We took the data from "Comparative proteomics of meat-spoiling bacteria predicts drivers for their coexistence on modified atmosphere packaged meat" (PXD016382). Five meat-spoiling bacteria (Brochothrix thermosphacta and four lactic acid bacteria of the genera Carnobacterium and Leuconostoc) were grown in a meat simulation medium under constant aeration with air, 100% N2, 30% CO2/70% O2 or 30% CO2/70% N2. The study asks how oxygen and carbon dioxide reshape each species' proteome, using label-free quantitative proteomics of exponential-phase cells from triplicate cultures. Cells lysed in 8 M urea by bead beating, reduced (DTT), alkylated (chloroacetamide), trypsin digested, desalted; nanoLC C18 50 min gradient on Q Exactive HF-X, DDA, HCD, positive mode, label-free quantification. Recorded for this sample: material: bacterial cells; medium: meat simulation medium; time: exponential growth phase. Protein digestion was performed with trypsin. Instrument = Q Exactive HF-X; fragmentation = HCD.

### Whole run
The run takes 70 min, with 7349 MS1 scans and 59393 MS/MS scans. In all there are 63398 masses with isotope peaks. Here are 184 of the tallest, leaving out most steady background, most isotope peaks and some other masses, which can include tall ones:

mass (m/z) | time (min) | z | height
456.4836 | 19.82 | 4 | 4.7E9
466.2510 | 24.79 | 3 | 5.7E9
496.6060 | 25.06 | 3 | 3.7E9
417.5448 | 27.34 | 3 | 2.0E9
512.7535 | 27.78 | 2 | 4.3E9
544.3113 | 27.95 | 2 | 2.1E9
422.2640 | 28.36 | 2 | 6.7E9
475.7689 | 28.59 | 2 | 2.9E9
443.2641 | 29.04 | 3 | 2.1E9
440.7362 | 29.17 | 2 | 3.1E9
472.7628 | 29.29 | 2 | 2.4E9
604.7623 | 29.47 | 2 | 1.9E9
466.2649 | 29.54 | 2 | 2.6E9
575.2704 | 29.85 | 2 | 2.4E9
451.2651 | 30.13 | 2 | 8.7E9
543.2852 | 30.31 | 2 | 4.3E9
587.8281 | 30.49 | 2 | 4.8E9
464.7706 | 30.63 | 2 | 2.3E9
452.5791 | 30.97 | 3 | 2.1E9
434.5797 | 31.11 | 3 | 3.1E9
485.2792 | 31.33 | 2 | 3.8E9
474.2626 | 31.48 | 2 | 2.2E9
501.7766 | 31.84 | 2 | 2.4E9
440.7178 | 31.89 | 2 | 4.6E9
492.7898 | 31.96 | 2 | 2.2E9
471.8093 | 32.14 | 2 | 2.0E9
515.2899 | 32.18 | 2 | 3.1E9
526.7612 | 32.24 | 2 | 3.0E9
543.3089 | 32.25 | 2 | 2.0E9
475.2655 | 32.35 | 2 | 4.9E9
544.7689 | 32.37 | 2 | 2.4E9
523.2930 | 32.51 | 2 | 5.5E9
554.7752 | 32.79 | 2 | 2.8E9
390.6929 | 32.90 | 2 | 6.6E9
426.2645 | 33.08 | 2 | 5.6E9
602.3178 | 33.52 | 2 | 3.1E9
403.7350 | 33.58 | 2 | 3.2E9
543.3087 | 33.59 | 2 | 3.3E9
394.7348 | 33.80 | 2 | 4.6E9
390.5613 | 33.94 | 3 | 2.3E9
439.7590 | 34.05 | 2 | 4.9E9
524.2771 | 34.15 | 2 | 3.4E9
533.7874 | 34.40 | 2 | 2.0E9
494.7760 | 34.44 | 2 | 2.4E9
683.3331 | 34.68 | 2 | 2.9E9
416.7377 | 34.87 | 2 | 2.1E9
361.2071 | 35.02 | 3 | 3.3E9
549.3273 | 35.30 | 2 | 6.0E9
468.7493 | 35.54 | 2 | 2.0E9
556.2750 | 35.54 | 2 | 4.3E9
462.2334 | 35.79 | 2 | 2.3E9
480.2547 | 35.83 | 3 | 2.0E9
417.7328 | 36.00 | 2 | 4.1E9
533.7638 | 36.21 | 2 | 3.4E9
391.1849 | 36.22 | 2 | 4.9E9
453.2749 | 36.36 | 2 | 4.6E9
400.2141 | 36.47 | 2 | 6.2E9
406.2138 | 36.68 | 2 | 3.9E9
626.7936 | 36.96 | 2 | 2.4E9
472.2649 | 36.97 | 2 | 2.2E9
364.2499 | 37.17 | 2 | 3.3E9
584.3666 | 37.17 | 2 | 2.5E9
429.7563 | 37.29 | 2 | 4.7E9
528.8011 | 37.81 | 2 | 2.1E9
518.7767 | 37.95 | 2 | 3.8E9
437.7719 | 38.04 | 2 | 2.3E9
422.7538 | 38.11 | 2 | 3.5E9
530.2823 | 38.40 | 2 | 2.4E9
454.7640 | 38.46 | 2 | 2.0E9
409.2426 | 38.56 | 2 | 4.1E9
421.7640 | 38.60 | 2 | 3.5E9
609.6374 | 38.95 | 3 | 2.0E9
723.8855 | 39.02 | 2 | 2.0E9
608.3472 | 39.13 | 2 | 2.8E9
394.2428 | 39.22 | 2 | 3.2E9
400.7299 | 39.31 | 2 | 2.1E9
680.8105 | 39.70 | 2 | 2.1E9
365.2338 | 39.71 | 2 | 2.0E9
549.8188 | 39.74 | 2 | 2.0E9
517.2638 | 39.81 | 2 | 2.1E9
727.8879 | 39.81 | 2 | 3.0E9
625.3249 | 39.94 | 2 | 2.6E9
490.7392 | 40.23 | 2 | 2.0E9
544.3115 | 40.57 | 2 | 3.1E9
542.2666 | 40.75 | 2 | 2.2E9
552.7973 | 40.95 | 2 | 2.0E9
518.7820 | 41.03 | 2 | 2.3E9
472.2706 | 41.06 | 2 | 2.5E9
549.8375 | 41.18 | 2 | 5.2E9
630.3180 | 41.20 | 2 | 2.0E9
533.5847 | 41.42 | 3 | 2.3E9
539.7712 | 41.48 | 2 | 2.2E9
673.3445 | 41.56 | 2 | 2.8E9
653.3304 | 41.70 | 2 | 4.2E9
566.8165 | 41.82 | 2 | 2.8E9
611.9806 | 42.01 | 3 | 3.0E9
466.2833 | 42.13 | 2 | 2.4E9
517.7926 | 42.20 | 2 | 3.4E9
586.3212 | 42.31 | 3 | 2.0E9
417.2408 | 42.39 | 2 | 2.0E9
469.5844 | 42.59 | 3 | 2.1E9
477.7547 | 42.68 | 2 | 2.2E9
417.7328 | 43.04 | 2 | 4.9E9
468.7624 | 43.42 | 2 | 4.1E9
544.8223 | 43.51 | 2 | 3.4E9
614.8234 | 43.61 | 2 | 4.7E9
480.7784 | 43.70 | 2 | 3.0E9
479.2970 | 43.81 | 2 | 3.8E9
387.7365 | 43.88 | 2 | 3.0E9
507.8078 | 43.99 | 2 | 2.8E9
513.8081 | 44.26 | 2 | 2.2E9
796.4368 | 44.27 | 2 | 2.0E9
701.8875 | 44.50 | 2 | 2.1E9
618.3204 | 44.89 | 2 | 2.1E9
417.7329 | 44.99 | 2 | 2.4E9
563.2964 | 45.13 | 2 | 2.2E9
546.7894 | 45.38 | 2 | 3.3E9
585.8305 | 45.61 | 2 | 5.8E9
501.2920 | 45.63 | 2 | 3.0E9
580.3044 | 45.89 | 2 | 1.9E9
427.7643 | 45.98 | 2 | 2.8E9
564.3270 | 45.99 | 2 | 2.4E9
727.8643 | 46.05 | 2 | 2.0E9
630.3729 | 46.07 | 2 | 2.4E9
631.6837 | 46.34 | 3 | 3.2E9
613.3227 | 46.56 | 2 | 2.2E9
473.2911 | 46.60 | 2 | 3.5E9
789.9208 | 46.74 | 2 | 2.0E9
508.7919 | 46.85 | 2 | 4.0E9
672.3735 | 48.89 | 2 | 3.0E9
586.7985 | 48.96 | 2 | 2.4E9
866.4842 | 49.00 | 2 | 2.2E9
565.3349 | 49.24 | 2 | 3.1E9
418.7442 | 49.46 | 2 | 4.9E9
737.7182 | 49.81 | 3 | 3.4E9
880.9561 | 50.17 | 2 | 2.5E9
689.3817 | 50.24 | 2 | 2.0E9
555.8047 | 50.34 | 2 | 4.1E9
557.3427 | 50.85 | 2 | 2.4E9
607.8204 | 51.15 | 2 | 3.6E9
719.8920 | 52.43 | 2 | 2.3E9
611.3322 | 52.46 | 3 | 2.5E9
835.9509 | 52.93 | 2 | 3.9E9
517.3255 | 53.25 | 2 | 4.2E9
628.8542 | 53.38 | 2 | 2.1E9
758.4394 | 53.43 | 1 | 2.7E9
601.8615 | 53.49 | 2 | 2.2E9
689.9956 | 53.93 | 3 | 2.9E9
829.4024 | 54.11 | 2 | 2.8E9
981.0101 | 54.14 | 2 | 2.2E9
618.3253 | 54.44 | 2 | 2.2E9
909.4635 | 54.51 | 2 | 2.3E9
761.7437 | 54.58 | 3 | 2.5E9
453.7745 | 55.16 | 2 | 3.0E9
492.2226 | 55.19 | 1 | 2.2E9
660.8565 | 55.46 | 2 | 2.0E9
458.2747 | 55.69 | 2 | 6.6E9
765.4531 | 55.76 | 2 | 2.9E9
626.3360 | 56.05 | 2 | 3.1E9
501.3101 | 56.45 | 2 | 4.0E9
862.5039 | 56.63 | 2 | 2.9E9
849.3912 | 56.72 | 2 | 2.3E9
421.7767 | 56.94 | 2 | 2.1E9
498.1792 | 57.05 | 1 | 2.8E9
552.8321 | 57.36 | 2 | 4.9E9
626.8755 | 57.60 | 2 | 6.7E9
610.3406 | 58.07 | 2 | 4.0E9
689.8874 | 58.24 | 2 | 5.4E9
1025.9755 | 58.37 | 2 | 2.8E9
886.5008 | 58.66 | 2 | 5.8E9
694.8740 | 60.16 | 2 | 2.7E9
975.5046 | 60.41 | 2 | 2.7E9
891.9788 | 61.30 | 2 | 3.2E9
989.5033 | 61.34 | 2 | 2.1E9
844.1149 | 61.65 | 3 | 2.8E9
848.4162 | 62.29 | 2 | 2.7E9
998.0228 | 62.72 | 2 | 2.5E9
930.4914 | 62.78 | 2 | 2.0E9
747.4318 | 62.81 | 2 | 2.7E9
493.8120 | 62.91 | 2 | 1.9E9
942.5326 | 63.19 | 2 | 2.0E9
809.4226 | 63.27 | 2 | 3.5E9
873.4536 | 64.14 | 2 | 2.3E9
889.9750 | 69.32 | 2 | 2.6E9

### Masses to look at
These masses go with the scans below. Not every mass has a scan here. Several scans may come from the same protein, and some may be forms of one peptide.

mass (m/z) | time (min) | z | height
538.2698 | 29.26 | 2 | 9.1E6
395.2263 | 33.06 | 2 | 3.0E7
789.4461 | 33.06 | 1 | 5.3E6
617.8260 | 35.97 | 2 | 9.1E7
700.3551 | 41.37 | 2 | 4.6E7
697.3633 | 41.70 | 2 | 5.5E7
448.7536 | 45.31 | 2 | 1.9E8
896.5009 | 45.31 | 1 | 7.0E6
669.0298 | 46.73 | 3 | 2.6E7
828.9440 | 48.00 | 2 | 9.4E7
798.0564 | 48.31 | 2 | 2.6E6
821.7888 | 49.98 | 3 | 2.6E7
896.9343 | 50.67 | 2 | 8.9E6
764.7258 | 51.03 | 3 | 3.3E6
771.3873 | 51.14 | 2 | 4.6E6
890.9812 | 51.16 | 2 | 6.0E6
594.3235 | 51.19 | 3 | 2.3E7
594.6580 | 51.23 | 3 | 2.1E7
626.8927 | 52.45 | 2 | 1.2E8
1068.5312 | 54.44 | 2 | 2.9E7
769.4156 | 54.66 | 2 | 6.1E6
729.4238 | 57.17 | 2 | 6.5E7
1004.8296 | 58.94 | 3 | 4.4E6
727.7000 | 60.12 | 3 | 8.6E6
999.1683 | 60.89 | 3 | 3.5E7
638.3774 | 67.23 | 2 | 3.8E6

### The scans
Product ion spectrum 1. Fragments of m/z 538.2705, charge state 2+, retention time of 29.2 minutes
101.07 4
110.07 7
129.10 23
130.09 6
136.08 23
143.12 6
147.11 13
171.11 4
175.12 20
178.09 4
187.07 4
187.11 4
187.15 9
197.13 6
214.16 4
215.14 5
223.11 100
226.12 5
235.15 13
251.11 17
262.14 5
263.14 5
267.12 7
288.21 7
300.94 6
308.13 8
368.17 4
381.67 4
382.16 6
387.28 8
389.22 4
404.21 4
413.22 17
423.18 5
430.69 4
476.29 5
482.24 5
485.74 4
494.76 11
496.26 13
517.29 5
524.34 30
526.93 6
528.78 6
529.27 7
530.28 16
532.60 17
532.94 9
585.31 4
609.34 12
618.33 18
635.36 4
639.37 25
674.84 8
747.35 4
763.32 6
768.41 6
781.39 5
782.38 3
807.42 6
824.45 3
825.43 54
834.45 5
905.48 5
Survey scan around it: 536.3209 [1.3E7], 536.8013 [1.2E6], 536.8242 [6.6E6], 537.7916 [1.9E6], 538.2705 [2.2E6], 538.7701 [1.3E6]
Top candidate: SYGEN(+0.98)HVLR - 99%
Fragment ions:
immonium H: 110.07
immonium Y: 136.08
y1: 175.12
internal GE: 187.07
a2: 223.11
b2: 251.11
y2: 288.21
b3: 308.13
y3: 387.28
y7-H2O++: 404.21
y7++: 413.22
y8++: 494.76
y4: 524.34
p-H2O++: 529.27
y5: 639.37
y6: 768.41
y7-H2O: 807.42
y7: 825.43

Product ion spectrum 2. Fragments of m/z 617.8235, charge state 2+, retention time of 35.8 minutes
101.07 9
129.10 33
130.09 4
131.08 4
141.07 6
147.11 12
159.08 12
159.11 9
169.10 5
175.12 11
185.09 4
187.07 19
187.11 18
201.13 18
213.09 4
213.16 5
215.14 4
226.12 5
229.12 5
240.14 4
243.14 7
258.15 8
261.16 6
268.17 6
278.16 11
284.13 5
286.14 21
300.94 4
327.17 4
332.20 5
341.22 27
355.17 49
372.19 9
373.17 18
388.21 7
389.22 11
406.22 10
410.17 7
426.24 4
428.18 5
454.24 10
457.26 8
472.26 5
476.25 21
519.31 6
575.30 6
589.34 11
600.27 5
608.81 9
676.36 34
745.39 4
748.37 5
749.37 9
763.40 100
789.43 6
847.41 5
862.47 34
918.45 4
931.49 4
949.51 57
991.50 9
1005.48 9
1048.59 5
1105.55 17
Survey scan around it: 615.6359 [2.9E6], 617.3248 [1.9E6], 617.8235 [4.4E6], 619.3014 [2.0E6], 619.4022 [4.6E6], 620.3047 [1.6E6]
Top candidate: ADVSVSSLSGGQK - 99%
Fragment ions:
immonium Q: 101.07
y1-H2O: 129.10
y1-NH3: 130.09
y1: 147.11
a2: 159.08
internal VS-CO: 159.11
internal VS-H2O: 169.10
b2: 187.07
internal VS: 187.11
internal SL: 201.13
a3: 258.15
b3: 286.14
y3: 332.20
b4-H2O: 355.17
y4-NH3: 372.19
b4: 373.17
y4: 389.22
b5-H2O: 454.24
y5: 476.25
y6: 589.34
y8-H2O: 745.39
y8: 763.40
y9: 862.47
y10-H2O: 931.49
y10: 949.51

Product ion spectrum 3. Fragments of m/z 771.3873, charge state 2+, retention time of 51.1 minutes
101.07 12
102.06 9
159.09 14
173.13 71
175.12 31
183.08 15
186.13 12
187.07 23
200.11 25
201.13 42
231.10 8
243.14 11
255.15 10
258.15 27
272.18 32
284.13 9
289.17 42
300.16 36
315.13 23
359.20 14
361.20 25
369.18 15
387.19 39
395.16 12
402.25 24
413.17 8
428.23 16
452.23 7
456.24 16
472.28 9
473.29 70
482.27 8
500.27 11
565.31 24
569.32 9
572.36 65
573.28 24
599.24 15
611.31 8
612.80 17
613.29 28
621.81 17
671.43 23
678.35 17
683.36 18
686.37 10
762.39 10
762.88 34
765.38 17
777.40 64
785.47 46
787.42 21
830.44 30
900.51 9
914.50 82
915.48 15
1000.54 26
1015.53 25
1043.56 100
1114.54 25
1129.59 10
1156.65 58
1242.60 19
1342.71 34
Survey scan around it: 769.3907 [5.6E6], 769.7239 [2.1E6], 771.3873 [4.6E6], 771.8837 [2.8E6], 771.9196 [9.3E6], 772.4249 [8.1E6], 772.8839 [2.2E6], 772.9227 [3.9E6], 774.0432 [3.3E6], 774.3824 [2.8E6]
Top candidate: (-17.03)-QATEEGLFNLSGHR - 90%
Fragment ions:
immonium Q: 101.07
immonium E: 102.06
y1: 175.12
b2: 183.08
b3: 284.13
b4-H2O: 395.16
b4: 413.17
y4: 456.24
y5: 569.32
b6: 599.24
y6: 683.36
p-NH3++: 762.88
y7: 830.44
y9: 1000.54
y10: 1129.59
Probable co-eluting peptide: SLGELEENVVAINR/2 at m/z 771.92, with b2 201.13, b3 258.15, y2 289.17, b4 387.19, y3 402.25, y4 473.29, b5 500.27, y5 572.36, y6 671.43, y7 785.47, y9 1043.56, y10 1156.65, y12 1342.71

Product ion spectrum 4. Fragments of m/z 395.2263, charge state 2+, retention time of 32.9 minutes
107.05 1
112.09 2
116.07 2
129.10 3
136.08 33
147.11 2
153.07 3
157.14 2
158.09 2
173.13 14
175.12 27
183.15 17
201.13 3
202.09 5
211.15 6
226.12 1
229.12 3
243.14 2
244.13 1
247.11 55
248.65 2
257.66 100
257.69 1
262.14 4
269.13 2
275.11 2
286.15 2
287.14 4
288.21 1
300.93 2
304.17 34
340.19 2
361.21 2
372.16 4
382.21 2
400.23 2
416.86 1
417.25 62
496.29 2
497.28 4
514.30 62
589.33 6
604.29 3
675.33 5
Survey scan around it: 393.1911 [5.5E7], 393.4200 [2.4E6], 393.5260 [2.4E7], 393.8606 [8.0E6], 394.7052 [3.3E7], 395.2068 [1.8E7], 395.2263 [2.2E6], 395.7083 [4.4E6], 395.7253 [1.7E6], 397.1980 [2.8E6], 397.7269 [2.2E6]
Top candidate: TVDLVDK - 90%
Fragment ions:
y1-H2O: 129.10
y1: 147.11
a2: 173.13
b2: 201.13
y2-H2O: 244.13
y2: 262.14
y3: 361.21
y5: 589.33

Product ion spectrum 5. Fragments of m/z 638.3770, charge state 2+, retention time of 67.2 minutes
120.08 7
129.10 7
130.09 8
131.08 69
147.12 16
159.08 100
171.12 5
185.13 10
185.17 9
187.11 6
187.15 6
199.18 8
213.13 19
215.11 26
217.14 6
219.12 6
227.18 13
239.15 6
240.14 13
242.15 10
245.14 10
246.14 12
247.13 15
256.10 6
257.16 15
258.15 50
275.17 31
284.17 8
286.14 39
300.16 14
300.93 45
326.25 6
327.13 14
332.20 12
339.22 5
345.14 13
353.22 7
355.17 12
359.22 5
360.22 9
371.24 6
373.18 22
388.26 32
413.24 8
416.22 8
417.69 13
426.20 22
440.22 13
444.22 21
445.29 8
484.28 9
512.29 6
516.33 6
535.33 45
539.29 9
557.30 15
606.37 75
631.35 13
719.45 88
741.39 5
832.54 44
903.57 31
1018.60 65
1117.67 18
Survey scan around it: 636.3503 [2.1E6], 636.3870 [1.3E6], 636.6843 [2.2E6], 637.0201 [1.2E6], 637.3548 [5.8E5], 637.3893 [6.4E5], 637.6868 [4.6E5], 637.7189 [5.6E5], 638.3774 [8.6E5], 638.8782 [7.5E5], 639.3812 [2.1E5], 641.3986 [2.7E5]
Top candidate: SAVDALIAFLQK - 99%
Fragment ions:
immonium F: 120.08
y1-H2O: 129.10
y1-NH3: 130.09
a2: 131.08
y1: 147.12
b2: 159.08
internal AV: 171.12
internal AL: 185.13
internal VD-CO: 187.11
internal LI-CO: 199.18
internal VD: 215.11
internal AF: 219.12
internal LI: 227.18
b3-H2O: 240.14
internal LQ: 242.15
y2-H2O: 257.16
b3: 258.15
y2: 275.17
internal AVD: 286.14
internal DAL: 300.16
internal IAF: 332.20
b4-H2O: 355.17
y3-NH3: 371.24
b4: 373.18
y3: 388.26
internal DALI: 413.24
a5: 416.22
b5-H2O: 426.20
b5: 444.22
internal LIAF: 445.29
y4: 535.33
b6-H2O: 539.29
b6: 557.30
y5: 606.37
y6: 719.45
y7: 832.54
y8: 903.57
y9: 1018.60
y10: 1117.67

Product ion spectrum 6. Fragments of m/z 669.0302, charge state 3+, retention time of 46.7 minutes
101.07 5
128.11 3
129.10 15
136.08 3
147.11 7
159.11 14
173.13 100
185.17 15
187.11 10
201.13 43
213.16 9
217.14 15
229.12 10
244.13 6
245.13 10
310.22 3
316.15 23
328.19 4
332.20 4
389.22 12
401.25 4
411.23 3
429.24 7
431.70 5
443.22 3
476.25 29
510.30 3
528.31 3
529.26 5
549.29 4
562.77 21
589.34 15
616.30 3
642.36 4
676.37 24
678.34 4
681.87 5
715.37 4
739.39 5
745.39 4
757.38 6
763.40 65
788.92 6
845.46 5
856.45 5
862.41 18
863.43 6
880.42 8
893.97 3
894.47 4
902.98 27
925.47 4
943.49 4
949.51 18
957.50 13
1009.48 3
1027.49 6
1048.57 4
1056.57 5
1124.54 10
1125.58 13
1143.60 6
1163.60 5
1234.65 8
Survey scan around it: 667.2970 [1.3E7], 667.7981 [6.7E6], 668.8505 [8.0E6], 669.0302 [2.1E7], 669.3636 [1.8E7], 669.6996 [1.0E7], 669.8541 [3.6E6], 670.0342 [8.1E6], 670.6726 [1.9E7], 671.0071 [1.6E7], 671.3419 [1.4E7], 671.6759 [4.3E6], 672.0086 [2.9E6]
Compared with scan 2, this peptide measures about 770.44 Da heavier. The peaks in common include that scan's y1, y3, y4, y5, y6, y8 and y10. Shifted by that mass: that scan's b2 to 957.50 (b9 here), b3 to 1056.57 (b10 here), b4 to 1143.60 (b11 here).
Top candidate: TVDLVDKADVSVSSLSGGQK - 99%
Fragment ions:
immonium Q: 101.07
y1-H2O: 129.10
y1: 147.11
internal VS-CO: 159.11
a2: 173.13
internal LV-CO: 185.17
internal VS: 187.11
b2: 201.13
internal LV: 213.16
internal DL: 229.12
internal DK: 244.13
b3: 316.15
internal VDL: 328.19
y3: 332.20
y4: 389.22
a4: 401.25
b4-H2O: 411.23
b4: 429.24
y5: 476.25
b5-H2O: 510.30
b5: 528.31
y6: 589.34
y7: 676.37
y14++: 681.87
y15++: 739.39
y8-H2O: 745.39
y8: 763.40
y16++: 788.92
y17++: 845.46
y18-H2O++: 893.97
y18-NH3++: 894.47
y18++: 902.98
y10: 949.51
b9: 957.50
y11: 1048.57
b10: 1056.57
b11: 1143.60
y12: 1163.60
y13: 1234.65

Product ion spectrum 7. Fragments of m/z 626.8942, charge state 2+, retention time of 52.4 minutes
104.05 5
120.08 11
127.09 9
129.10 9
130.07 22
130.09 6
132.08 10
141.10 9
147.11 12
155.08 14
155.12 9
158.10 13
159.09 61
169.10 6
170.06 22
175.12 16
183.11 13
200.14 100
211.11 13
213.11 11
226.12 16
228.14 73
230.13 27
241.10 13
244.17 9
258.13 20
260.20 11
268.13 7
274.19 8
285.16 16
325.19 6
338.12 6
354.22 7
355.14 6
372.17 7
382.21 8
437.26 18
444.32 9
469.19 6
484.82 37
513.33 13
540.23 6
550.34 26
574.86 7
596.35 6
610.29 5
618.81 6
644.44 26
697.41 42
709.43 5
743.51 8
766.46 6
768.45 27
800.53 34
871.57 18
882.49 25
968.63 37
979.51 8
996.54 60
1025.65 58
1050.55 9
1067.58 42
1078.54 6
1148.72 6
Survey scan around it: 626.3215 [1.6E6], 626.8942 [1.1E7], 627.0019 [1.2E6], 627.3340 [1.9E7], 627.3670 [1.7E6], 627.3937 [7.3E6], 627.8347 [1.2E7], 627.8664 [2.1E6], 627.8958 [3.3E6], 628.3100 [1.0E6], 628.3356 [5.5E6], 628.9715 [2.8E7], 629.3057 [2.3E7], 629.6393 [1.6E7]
Top candidate: NLGPAGVTVAIIK - 99%
Fragment ions:
internal GP-CO: 127.09
y1-H2O: 129.10
y1-NH3: 130.09
internal PA-CO: 141.10
y1: 147.11
internal GP: 155.08
internal PA: 169.10
a2: 200.14
b2-NH3: 211.11
internal GPA: 226.12
b2: 228.14
y2: 260.20
b3-NH3: 268.13
b3: 285.16
internal PAGV: 325.19
a4: 354.22
b4: 382.21
y4: 444.32
y10++: 484.82
y11++: 513.33
y6: 644.44
y7: 743.51
y8: 800.53
y9: 871.57
y10: 968.63
y11: 1025.65

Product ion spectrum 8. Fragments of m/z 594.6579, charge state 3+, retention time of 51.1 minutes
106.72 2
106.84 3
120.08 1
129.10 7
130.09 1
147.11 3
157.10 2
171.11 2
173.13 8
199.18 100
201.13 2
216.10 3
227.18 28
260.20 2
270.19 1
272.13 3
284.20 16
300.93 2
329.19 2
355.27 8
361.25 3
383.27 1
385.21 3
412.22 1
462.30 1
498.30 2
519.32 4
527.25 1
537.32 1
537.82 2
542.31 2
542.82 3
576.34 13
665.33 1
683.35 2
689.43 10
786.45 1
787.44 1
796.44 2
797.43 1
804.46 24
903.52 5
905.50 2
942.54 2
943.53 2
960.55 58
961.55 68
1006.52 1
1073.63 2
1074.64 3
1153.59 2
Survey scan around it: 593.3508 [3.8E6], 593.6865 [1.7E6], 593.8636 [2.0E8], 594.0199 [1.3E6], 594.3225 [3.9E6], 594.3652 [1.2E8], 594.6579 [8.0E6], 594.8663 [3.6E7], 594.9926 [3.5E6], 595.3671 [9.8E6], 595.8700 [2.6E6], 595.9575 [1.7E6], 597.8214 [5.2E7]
Top candidate: SLTNIVFTTGDLEKDK picked at isotope +1 - 50% or none of these - 50%
Fragment ions:
immonium F: 120.08
y1-H2O: 129.10
y1-NH3: 130.09
y1: 147.11
a2: 173.13
b2: 201.13
y9: 1006.52
y10: 1153.59

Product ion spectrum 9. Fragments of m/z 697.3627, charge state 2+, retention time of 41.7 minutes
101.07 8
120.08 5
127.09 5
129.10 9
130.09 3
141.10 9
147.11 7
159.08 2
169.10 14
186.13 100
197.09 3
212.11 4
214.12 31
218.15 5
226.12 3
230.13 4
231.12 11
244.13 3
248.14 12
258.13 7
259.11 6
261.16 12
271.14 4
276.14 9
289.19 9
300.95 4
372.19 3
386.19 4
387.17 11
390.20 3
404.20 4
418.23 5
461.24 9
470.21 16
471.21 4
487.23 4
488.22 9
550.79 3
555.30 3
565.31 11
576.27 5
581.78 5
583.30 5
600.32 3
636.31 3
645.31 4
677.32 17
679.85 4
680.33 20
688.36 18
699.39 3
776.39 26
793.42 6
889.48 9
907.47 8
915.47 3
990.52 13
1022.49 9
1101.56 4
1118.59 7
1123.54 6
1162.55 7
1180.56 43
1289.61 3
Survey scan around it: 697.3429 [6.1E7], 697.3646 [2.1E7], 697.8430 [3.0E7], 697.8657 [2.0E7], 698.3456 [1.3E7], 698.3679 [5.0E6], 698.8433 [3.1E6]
Top candidate: QFQTIVTDAENK - 99%
Fragment ions:
a1: 101.07
immonium F: 120.08
y1-H2O: 129.10
y1-NH3: 130.09
y1: 147.11
y2-NH3: 244.13
a2: 248.14
b2-H2O: 258.13
b2-NH3: 259.11
y2: 261.16
b2: 276.14
y3-H2O: 372.19
b3-H2O: 386.19
b3-NH3: 387.17
y3: 390.20
b3: 404.20
y4: 461.24
b4-H2O: 487.23
b4-NH3: 488.22
y10-H2O++: 550.79
y5: 576.27
b5-H2O: 600.32
y6: 677.32
p-H2O++: 688.36
b6-H2O: 699.39
y7: 776.39
y8: 889.48
b8-H2O: 915.47
y9: 990.52
y10-NH3: 1101.56
y10: 1118.59
Probable co-eluting peptide: NVGTDNIDFEAAK/2 at m/z 697.34, with b2 214.12, y2 218.15, b3 271.14, y3 289.19, y5 565.31, y6 680.33, y7 793.42, y8 907.47, y9 1022.49, y10 1123.54, y11 1180.56

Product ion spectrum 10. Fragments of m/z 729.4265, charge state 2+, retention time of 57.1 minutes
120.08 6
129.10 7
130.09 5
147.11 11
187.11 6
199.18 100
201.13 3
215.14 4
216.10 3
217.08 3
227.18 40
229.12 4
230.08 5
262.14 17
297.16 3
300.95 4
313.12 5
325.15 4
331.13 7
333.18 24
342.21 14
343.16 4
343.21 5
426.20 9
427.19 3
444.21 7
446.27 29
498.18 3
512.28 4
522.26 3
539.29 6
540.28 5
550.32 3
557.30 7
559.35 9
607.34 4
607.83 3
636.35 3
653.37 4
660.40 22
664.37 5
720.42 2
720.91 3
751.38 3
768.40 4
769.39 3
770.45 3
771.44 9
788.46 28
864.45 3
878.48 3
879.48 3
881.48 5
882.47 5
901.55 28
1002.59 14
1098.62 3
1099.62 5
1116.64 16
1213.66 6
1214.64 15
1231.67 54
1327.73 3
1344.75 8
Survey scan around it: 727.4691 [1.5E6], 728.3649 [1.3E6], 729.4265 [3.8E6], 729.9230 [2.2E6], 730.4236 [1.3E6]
Top candidate: ILDNTLQTILADK - 99%
Fragment ions:
y1-H2O: 129.10
y1-NH3: 130.09
y1: 147.11
a2: 199.18
internal LD-CO: 201.13
internal TL: 215.14
internal NT: 216.10
b2: 227.18
internal LD: 229.12
internal DN: 230.08
y2: 262.14
internal DNT-H2O: 313.12
internal DNT: 331.13
y3: 333.18
b3: 342.21
internal LDN: 343.16
internal LDNT: 444.21
y4: 446.27
b5-H2O: 539.29
b5: 557.30
y5: 559.35
y11-H2O++: 607.34
y11-NH3++: 607.83
y6: 660.40
y12-NH3++: 664.37
p-H2O++: 720.42
p-NH3++: 720.91
y7-H2O: 770.45
y7-NH3: 771.44
y7: 788.46
b8-H2O: 881.48
b8-NH3: 882.47
y8: 901.55
y9: 1002.59
y10-H2O: 1098.62
y10-NH3: 1099.62
y10: 1116.64
y11-H2O: 1213.66
y11-NH3: 1214.64
y11: 1231.67
y12-NH3: 1327.73
y12: 1344.75

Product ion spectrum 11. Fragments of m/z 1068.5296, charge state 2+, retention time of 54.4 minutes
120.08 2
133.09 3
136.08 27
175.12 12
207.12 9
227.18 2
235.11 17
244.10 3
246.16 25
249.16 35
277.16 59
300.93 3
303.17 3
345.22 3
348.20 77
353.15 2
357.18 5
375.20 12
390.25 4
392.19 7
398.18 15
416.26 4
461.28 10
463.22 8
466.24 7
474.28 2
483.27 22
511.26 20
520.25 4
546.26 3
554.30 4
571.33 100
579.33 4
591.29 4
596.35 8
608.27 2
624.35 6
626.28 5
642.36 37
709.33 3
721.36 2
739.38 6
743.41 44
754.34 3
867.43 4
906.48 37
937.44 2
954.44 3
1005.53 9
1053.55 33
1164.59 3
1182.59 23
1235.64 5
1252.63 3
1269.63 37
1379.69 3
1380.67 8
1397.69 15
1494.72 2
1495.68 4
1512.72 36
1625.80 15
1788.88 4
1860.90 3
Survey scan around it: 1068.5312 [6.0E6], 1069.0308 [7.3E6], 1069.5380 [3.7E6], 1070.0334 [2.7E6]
Top candidate: LYAYLDQSEFYTAPVEAR - 99%
Fragment ions:
immonium F: 120.08
immonium Y: 136.08
y1: 175.12
internal YA-CO: 207.12
internal YA: 235.11
internal DQ: 244.10
y2: 246.16
a2: 249.16
b2: 277.16
b3: 348.20
internal LDQ: 357.18
y3: 375.20
internal YLD: 392.19
internal YAY: 398.18
internal AYLD: 463.22
y4: 474.28
a4: 483.27
b4: 511.26
internal YLDQ: 520.25
y5-NH3: 554.30
y5: 571.33
a5: 596.35
b5: 624.35
y6: 642.36
b6-H2O: 721.36
b6: 739.38
y7: 743.41
b7: 867.43
y8: 906.48
b8-NH3: 937.44
y9: 1053.55
y10-H2O: 1164.59
y10: 1182.59
y11: 1269.63
y12-H2O: 1379.69
y12-NH3: 1380.67
y12: 1397.69
y13-NH3: 1495.68
y13: 1512.72
y14: 1625.80
y15: 1788.88

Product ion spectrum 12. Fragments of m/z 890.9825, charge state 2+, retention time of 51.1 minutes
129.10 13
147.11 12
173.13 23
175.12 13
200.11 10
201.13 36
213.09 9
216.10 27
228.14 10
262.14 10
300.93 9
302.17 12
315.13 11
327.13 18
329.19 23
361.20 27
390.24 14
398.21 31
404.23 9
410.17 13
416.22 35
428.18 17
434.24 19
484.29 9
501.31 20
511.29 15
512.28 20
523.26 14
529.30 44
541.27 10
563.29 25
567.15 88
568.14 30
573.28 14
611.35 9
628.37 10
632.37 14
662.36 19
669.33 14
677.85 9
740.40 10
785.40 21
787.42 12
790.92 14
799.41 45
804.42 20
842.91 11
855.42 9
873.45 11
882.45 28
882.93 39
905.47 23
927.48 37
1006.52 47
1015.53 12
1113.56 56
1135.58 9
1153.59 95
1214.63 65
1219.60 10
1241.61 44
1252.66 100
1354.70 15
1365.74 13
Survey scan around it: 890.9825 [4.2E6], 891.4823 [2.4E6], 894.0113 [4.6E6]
Top candidate: SLTNIVFTTGDLEKDK - 99%
Fragment ions:
y1-H2O: 129.10
y1: 147.11
a2: 173.13
b2: 201.13
internal TN: 216.10
internal NI: 228.14
y2: 262.14
b3: 302.17
internal LTN: 329.19
y3: 390.24
b4-H2O: 398.21
b4: 416.22
a5: 501.31
b5-H2O: 511.29
b5-NH3: 512.28
b5: 529.30
b6-NH3: 611.35
b6: 628.37
y5: 632.37
y13++: 740.40
y14++: 790.92
y7: 804.42
y8: 905.47
y9: 1006.52
y10-H2O: 1135.58
y10: 1153.59
y11: 1252.66
y12: 1365.74

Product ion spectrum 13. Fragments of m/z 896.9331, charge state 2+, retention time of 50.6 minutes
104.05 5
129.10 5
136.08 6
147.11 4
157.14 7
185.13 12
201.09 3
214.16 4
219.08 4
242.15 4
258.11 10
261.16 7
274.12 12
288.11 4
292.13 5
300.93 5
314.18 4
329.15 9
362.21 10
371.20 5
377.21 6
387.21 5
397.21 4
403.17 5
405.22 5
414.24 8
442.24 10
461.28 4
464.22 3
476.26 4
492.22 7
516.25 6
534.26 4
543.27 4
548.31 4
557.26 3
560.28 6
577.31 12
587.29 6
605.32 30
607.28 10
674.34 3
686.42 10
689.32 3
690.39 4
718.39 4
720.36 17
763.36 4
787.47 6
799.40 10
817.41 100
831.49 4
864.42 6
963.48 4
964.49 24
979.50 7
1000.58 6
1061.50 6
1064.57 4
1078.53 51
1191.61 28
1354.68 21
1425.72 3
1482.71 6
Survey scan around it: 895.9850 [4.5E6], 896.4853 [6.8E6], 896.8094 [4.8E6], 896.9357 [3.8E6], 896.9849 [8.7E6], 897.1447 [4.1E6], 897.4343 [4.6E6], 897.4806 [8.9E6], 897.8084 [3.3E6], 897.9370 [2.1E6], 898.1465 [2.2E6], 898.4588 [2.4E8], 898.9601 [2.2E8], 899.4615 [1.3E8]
Top candidate: SWLAEQDVTGVGPM(+15.99)MR - 50% or SWLAEQDVTGVGPMM(+15.99)R - 40%
Fragment ions, assuming the first:
immonium M: 104.05
b2: 274.12
b3: 387.21
b5: 587.29
y5: 607.28
y6-NH3: 689.32
y7: 763.36
y8: 864.42
y9: 963.48
y10-NH3: 1061.50
y10: 1078.53

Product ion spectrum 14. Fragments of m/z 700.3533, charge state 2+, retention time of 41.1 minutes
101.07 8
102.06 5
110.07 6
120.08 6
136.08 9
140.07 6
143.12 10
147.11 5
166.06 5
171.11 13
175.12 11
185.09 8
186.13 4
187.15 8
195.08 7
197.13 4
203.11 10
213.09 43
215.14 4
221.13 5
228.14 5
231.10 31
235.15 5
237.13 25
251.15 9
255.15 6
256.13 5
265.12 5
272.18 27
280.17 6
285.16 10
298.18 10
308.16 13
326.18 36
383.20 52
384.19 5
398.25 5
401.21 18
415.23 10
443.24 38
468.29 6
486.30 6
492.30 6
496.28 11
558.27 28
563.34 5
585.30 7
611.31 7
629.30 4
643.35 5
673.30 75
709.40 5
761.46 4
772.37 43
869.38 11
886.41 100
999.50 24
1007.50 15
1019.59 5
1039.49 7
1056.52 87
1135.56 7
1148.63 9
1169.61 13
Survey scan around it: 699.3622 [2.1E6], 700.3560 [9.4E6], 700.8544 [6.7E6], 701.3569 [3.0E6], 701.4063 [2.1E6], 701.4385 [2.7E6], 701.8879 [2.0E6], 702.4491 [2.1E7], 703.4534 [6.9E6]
Top candidate: ETIGLNVDDGNPR - 99%
Fragment ions:
a1: 102.06
internal IG-CO: 143.12
internal IG: 171.11
y1: 175.12
internal TI-CO: 187.15
internal TI-H2O: 197.13
a2: 203.11
b2-H2O: 213.09
internal TI: 215.14
internal LN: 228.14
b2: 231.10
y2-NH3: 255.15
y2: 272.18
internal GLN: 285.16
b3-H2O: 326.18
b4-H2O: 383.20
internal IGLN: 398.25
b4: 401.21
y4: 443.24
b5-H2O: 496.28
y5: 558.27
y11++: 585.30
b6-NH3: 611.31
y6: 673.30
b7-H2O: 709.40
y7: 772.37
y8-NH3: 869.38
y8: 886.41
y9: 999.50
y10-NH3: 1039.49
y10: 1056.52
y11: 1169.61

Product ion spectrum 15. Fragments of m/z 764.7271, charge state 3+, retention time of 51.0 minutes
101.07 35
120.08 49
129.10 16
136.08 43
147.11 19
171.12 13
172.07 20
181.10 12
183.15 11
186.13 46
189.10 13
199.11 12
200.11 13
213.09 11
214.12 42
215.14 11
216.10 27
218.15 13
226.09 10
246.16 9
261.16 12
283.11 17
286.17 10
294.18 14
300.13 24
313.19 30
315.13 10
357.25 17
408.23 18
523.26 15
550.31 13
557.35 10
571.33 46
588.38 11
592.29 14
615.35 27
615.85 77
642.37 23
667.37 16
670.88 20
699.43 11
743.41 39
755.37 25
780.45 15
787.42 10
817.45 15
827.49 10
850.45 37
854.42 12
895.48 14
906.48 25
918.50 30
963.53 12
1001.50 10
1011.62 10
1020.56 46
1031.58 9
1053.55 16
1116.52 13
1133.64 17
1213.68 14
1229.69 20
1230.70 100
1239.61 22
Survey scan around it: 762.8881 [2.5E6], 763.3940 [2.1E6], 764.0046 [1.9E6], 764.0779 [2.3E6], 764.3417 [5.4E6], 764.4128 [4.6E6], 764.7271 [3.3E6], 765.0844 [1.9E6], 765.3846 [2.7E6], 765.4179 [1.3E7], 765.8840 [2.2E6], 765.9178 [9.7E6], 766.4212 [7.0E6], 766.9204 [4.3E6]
Compared with scan 11, the neutral mass is about 156.11 Da heavier. Recurring here: scan 11's y2, y5, y6, y7, y8 and y9. Moved by the same mass: scan 11's b4 to 667.37 (b5 here), b5 to 780.45 (b6 here), b6 to 895.48 (b7 here).
Top candidate: RLYAYLDQSEFYTAPVEAR - 99%
Fragment ions:
immonium Q: 101.07
immonium F: 120.08
immonium Y: 136.08
y2: 246.16
y5++: 286.17
y5: 571.33
y6: 642.37
b5: 667.37
y7: 743.41
b6: 780.45
b7: 895.48
y8: 906.48
y9: 1053.55
b10: 1239.61
Probable co-eluting peptide: GNQPLGLSNVAANFK/2 at m/z 765.42, with y1 147.11, b2 172.07, y2 294.18, b3 300.13, y3 408.23, y5 550.31, y8 850.45, y9 963.53, y10 1020.56, y11 1133.64, y12 1230.70

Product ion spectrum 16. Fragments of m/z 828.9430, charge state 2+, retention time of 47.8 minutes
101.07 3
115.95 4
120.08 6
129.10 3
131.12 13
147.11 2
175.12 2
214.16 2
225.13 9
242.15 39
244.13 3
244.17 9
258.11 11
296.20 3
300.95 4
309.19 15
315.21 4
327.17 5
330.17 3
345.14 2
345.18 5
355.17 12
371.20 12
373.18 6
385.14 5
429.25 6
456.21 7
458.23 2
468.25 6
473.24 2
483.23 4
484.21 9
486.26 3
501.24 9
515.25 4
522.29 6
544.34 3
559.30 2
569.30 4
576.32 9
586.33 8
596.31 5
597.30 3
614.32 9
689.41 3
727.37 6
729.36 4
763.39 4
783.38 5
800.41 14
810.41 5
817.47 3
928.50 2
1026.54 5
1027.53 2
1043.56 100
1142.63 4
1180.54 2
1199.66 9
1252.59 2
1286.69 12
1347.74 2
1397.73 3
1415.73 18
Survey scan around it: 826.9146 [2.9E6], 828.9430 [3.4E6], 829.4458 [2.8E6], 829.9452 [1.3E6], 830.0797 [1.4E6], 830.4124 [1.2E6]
Top candidate: IQESGVPEQIFNAPK - 99%
Fragment ions:
immonium Q: 101.07
immonium F: 120.08
y1-H2O: 129.10
y1: 147.11
a2: 214.16
b2-NH3: 225.13
b2: 242.15
internal SGV: 244.13
y2: 244.17
internal QE: 258.11
y3: 315.21
internal QES: 345.14
internal PEQ: 355.17
b3: 371.20
internal ESGV: 373.18
y4: 429.25
b4: 458.23
internal PEQI: 468.25
b5: 515.25
y9++: 522.29
y5-NH3: 559.30
y5: 576.32
a6: 586.33
b6-H2O: 596.31
b6-NH3: 597.30
b6: 614.32
y6: 689.41
internal PEQIFN: 729.36
y14-H2O++: 763.39
y7: 817.47
y8-H2O: 928.50
y9-NH3: 1026.54
y9: 1043.56
y10: 1142.63
y11: 1199.66
y12: 1286.69
y13-H2O: 1397.73
y13: 1415.73

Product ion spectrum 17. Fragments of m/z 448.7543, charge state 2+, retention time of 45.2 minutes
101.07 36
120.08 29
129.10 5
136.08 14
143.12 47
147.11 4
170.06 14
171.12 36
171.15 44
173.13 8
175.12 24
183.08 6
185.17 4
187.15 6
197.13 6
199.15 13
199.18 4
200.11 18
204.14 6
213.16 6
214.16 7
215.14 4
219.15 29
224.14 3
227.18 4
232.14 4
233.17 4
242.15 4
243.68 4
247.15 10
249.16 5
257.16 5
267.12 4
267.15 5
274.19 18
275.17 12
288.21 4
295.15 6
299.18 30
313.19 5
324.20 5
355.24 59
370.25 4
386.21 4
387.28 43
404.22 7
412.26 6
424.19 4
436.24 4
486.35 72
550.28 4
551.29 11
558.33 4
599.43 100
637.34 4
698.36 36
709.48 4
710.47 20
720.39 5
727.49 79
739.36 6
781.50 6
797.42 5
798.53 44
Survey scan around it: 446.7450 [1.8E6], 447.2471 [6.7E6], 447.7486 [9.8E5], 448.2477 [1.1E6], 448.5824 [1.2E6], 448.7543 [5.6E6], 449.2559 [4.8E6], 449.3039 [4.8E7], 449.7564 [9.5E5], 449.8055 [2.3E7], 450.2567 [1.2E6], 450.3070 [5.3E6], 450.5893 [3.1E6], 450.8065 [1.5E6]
Top candidate: VVFFEAGK - 99%
Fragment ions:
immonium F: 120.08
y1-H2O: 129.10
y1: 147.11
a2: 171.15
b2: 199.15
y2: 204.14
y3-H2O: 257.16
y3: 275.17
y4-H2O: 386.21
y4: 404.22
y5: 551.29
y6: 698.36
y7: 797.42
Probable co-eluting peptide: VAQLVLVR/2 at m/z 449.30, with b2 171.12, y1 175.12, y2 274.19, b3 299.18, y3 387.28, b4 412.26, y4 486.35, y5 599.43, y6 727.49, y7 798.53

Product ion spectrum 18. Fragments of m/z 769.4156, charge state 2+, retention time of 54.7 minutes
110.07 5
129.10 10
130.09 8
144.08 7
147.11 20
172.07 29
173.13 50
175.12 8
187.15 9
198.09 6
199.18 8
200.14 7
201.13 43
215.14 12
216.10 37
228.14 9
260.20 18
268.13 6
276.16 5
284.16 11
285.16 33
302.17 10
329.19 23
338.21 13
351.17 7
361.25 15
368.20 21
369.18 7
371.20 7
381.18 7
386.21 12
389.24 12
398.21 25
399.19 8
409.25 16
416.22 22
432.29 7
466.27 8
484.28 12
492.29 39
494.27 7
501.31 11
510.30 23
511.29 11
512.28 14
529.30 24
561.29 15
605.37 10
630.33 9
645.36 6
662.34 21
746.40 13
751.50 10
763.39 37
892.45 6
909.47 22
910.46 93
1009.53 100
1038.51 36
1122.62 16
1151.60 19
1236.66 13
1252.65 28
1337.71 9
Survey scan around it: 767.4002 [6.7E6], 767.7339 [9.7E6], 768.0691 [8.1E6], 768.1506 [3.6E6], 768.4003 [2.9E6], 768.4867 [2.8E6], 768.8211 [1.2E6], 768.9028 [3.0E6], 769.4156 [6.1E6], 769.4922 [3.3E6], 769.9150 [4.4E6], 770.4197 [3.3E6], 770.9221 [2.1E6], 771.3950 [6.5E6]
Compared with scan 12, the neutral mass is about 243.13 Da lighter. Recurring here: scan 12's b2, b3, b4, b5 and y1. Shifted by that mass: that scan's y5 to 389.24 (y3 here), y7 to 561.29 (y5 here), y8 to 662.34 (y6 here), y9 to 763.39 (y7 here), y10 to 910.46 (y8 here).
Top candidate: SLTNIVFTTGDLEK - 99%
Fragment ions:
y1-H2O: 129.10
y1-NH3: 130.09
y1: 147.11
a2: 173.13
internal LT-CO: 187.15
internal TN-H2O: 198.09
internal NI-CO: 200.14
b2: 201.13
internal LT: 215.14
internal TN: 216.10
internal NI: 228.14
y2: 276.16
b3-H2O: 284.16
b3: 302.17
internal LTN: 329.19
y3: 389.24
b4-H2O: 398.21
b4-NH3: 399.19
b4: 416.22
a5: 501.31
b5-H2O: 511.29
b5-NH3: 512.28
b5: 529.30
y5: 561.29
y6: 662.34
y7: 763.39
y8-H2O: 892.45
y8: 910.46
y9: 1009.53
y10: 1122.62
y11: 1236.66
y12: 1337.71
Probable co-eluting peptide: NGLTIEYTNGLWR/2 at m/z 768.90, with b2 172.07, y1 175.12, b3 285.16, b4 386.21, y6 746.40, y7 909.47, y8 1038.51, y9 1151.60, y10 1252.65

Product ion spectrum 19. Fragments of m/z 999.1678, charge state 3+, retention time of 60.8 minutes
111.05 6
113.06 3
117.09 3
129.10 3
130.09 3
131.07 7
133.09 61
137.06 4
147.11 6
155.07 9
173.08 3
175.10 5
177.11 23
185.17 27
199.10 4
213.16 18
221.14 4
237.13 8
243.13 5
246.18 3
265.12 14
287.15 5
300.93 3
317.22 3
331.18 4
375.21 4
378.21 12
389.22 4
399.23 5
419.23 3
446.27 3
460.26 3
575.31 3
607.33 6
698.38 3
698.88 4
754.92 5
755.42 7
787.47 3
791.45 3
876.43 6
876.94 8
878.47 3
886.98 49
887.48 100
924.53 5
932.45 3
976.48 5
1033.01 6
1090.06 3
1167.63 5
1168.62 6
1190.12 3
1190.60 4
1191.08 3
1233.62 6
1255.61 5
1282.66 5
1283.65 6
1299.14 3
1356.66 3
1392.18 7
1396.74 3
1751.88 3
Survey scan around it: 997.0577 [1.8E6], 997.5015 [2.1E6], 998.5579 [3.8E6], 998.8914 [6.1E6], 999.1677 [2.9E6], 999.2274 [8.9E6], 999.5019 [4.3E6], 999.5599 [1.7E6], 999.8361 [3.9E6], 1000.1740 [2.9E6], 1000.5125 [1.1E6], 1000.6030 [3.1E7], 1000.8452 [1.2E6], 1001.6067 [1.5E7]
Top candidate: LVADMSSNILAEPYHVSDFDAIFAGGQK - 90%
Fragment ions:
y1-H2O: 129.10
y1-NH3: 130.09
y1: 147.11
a2: 185.17
b2: 213.16
y4: 389.22
b4: 399.23
y5: 460.26
y6: 607.33
y8: 791.45
y16++: 876.43
y16++ iso1: 876.94
y18++: 976.48
y19++: 1033.01
y23++: 1233.62
y12: 1255.61
y24++: 1299.14
y25++: 1356.66
y26++: 1392.18

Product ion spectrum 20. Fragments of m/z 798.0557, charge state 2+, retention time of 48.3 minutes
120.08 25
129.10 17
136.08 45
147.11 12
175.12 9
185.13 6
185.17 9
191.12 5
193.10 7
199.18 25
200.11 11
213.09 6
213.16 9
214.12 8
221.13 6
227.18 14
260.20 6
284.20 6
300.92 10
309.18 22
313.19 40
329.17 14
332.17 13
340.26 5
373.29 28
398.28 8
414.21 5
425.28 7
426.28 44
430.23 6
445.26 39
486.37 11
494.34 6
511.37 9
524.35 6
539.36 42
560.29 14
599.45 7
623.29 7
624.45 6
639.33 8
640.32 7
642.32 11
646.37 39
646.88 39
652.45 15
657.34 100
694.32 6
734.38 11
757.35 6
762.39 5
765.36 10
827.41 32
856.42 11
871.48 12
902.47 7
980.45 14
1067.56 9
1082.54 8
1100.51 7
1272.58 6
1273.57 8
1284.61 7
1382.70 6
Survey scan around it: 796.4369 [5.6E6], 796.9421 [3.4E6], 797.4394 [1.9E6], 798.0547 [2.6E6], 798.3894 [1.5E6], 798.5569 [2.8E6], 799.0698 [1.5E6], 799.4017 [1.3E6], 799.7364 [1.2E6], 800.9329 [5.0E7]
Top candidate: none found

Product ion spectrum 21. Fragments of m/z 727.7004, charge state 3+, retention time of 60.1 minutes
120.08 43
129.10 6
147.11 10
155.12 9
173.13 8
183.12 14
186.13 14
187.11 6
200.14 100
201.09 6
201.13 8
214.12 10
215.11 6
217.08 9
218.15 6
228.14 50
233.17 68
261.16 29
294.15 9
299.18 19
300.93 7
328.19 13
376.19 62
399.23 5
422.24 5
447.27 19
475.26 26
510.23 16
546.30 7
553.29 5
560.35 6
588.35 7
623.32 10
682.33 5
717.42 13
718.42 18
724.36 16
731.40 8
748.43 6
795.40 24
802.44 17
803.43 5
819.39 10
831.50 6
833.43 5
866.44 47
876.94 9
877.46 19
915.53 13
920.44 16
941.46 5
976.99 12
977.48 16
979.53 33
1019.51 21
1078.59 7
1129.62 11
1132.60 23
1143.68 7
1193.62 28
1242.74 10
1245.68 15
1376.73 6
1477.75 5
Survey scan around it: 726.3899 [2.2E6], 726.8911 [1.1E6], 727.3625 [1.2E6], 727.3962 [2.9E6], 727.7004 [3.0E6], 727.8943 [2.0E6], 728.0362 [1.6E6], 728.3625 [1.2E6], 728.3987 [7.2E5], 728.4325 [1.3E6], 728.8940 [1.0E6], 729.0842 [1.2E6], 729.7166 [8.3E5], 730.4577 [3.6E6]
Top candidate: NLAESGMTMIIVTHEMGFAK picked at isotope +1 - 99%
Fragment ions:
immonium F: 120.08
y1-H2O: 129.10
y1: 147.11
y3++: 183.12
a2: 200.14
y2-NH3: 201.13
y2: 218.15
b2: 228.14
b3: 299.18
y4: 422.24
y5: 553.29
y6: 682.33
y7: 819.39
y15++: 833.43
y16++: 876.94
y8: 920.44
y17++: 941.46
y18++: 976.99
y18++ iso1: 977.48
y9: 1019.51
y10: 1132.60
y11: 1245.68
y12: 1376.73

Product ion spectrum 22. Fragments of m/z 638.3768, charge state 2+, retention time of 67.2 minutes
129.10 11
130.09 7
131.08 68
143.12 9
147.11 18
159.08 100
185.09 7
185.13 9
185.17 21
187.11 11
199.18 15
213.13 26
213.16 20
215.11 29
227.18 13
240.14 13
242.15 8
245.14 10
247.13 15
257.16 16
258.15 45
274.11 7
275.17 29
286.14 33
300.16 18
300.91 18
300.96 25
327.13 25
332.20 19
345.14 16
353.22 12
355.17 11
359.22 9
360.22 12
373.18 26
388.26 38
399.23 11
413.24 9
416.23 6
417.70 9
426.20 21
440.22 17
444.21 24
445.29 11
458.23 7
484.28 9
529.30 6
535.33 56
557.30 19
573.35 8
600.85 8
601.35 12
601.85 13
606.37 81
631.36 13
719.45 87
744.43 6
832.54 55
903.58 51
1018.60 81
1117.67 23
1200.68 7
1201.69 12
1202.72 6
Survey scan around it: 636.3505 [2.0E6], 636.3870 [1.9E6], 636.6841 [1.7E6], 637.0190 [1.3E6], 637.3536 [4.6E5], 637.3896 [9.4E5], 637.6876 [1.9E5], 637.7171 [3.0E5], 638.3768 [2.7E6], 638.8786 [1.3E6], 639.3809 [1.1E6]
The same precursor as scan 5 and at about the same time. The peaks in common include scan 5's y3, y4, y5, y6, y7, y8, y9 and y10.
Top candidate: SAVDALIAFLQK - 99%
Fragment ions:
y1-H2O: 129.10
y1-NH3: 130.09
a2: 131.08
y1: 147.11
b2: 159.08
internal AL: 185.13
internal VD-CO: 187.11
internal LI-CO: 199.18
internal VD: 215.11
internal LI: 227.18
b3-H2O: 240.14
internal LQ: 242.15
y2-H2O: 257.16
b3: 258.15
y2: 275.17
internal AVD: 286.14
internal DAL: 300.16
internal IAF: 332.20
b4-H2O: 355.17
b4: 373.18
y3: 388.26
internal DALI: 413.24
b5-H2O: 426.20
b5: 444.21
internal LIAF: 445.29
a6: 529.30
y4: 535.33
b6: 557.30
y5: 606.37
y6: 719.45
y7: 832.54
y8: 903.58
y9: 1018.60
y10: 1117.67

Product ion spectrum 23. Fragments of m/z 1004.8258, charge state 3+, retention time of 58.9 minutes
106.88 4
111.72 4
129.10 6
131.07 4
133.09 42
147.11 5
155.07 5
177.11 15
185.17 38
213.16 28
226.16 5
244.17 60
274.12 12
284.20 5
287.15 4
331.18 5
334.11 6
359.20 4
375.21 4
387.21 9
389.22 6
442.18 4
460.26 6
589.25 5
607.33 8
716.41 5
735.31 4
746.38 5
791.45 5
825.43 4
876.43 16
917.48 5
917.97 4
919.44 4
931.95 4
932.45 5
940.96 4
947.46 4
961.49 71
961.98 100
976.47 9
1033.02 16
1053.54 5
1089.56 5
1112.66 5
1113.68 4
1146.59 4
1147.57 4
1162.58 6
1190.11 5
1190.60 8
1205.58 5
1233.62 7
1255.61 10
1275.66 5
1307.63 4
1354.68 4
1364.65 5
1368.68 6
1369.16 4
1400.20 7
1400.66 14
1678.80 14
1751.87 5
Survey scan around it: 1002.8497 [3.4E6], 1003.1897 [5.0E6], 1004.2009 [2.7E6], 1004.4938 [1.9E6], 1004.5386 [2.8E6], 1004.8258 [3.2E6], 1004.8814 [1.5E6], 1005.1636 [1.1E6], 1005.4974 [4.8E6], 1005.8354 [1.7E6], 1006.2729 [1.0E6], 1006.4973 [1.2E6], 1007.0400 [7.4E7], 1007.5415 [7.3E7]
Top candidate: LVADM(+15.99)SSNILAEPYHVSDFDAIFAGGQK picked at isotope +1 - 65% or LVADM(+15.99)SSN(+0.98)ILAEPYHVSDFDAIFAGGQK - 25%
Fragment ions, assuming the first:
y1-H2O: 129.10
y1: 147.11
a2: 185.17
b2: 213.16
b3: 284.20
internal ADM(+15.99): 334.11
y4: 389.22
y5: 460.26
y6: 607.33
y14++: 746.38
y8: 791.45
y16++: 876.43
y17-H2O++: 931.95
y17-NH3++: 932.45
y17++: 940.96
b9: 947.46
y18++: 976.47
y19++: 1033.02
y10: 1053.54
y20++: 1089.56
y21++: 1146.59
y23++: 1233.62
y12: 1255.61
y13: 1354.68
y25++: 1364.65
b26++: 1369.16
y16: 1751.87

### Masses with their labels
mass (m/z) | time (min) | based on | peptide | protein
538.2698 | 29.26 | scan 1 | SYGEN(+0.98)HVLR | ABC-type polar amino acid transport system, ATPase component (A0ABP2B7M0)
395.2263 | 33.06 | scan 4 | TVDLVDK | ABC-type polar amino acid transport system, ATPase component (A0ABP2B7M0)
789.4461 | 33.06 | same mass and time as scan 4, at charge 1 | TVDLVDK | ABC-type polar amino acid transport system, ATPase component (A0ABP2B7M0)
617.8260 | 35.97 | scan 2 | ADVSVSSLSGGQK | ABC-type polar amino acid transport system, ATPase component (A0ABP2B7M0)
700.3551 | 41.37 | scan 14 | ETIGLNVDDGNPR | Acetyltransferase, GNAT family (A0A9Q3SYP9)
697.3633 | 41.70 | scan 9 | QFQTIVTDAENK | serC
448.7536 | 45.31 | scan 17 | VVFFEAGK | ABC-type polar amino acid transport system, ATPase component (A0ABP2B7M0)
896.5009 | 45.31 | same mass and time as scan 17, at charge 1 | VVFFEAGK | ABC-type polar amino acid transport system, ATPase component (A0ABP2B7M0)
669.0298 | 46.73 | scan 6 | TVDLVDKADVSVSSLSGGQK | ABC-type polar amino acid transport system, ATPase component (A0ABP2B7M0)
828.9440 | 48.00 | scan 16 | IQESGVPEQIFNAPK | ABC-type polar amino acid transport system, ATPase component (A0ABP2B7M0)
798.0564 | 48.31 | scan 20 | unassigned | -
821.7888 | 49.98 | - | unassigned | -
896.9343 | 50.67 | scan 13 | SWLAEQDVTGVGPM(+15.99)MR (site uncertain) | serC
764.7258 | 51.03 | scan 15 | RLYAYLDQSEFYTAPVEAR | serC
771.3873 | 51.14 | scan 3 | (-17.03)-QATEEGLFNLSGHR | serC
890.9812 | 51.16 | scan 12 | SLTNIVFTTGDLEKDK | serC
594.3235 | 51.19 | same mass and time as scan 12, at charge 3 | SLTNIVFTTGDLEKDK | serC
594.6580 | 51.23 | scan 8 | SLTNIVFTTGDLEKDK picked at isotope +1 (uncertain) | serC, if the peptide is right
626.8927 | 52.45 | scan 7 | NLGPAGVTVAIIK | serC
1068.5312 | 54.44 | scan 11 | LYAYLDQSEFYTAPVEAR | serC
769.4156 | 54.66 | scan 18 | SLTNIVFTTGDLEK | serC
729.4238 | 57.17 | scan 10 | ILDNTLQTILADK | Acetyltransferase, GNAT family (A0A9Q3SYP9)
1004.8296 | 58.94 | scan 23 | LVADM(+15.99)SSNILAEPYHVSDFDAIFAGGQK picked at isotope +1 (uncertain) | serC
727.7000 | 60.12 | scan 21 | NLAESGMTMIIVTHEMGFAK picked at isotope +1 | ABC-type polar amino acid transport system, ATPase component (A0ABP2B7M0)
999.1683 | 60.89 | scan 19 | LVADMSSNILAEPYHVSDFDAIFAGGQK | serC
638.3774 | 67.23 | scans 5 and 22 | SAVDALIAFLQK | serC

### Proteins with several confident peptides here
- Scans 1, 2, 4, 6, 16, 17 and 21: 7 peptides of ABC-type polar amino acid transport system, ATPase component (C122C_0942, A0ABP2B7M0). These scans cover residues 19-27, 132-151, 190-209 and 215-237 of its 251 residues.
- Scans 3, 5, 7, 9, 11, 12, 13, 15, 18, 19, 22 and 23: 10 peptides of Phosphoserine aminotransferase (serC, A0ABM9V0C1). These scans cover residues 54-65, 180-220, 222-237, 285-303, 306-321, 326-339 and 355-366 of its 371 residues. Scan 8 may belong here too.
- Scans 10 and 14: 2 peptides of Acetyltransferase, GNAT family (C122C_1207, A0A9Q3SYP9). These scans cover residues 83-95 and 147-159 of its 189 residues.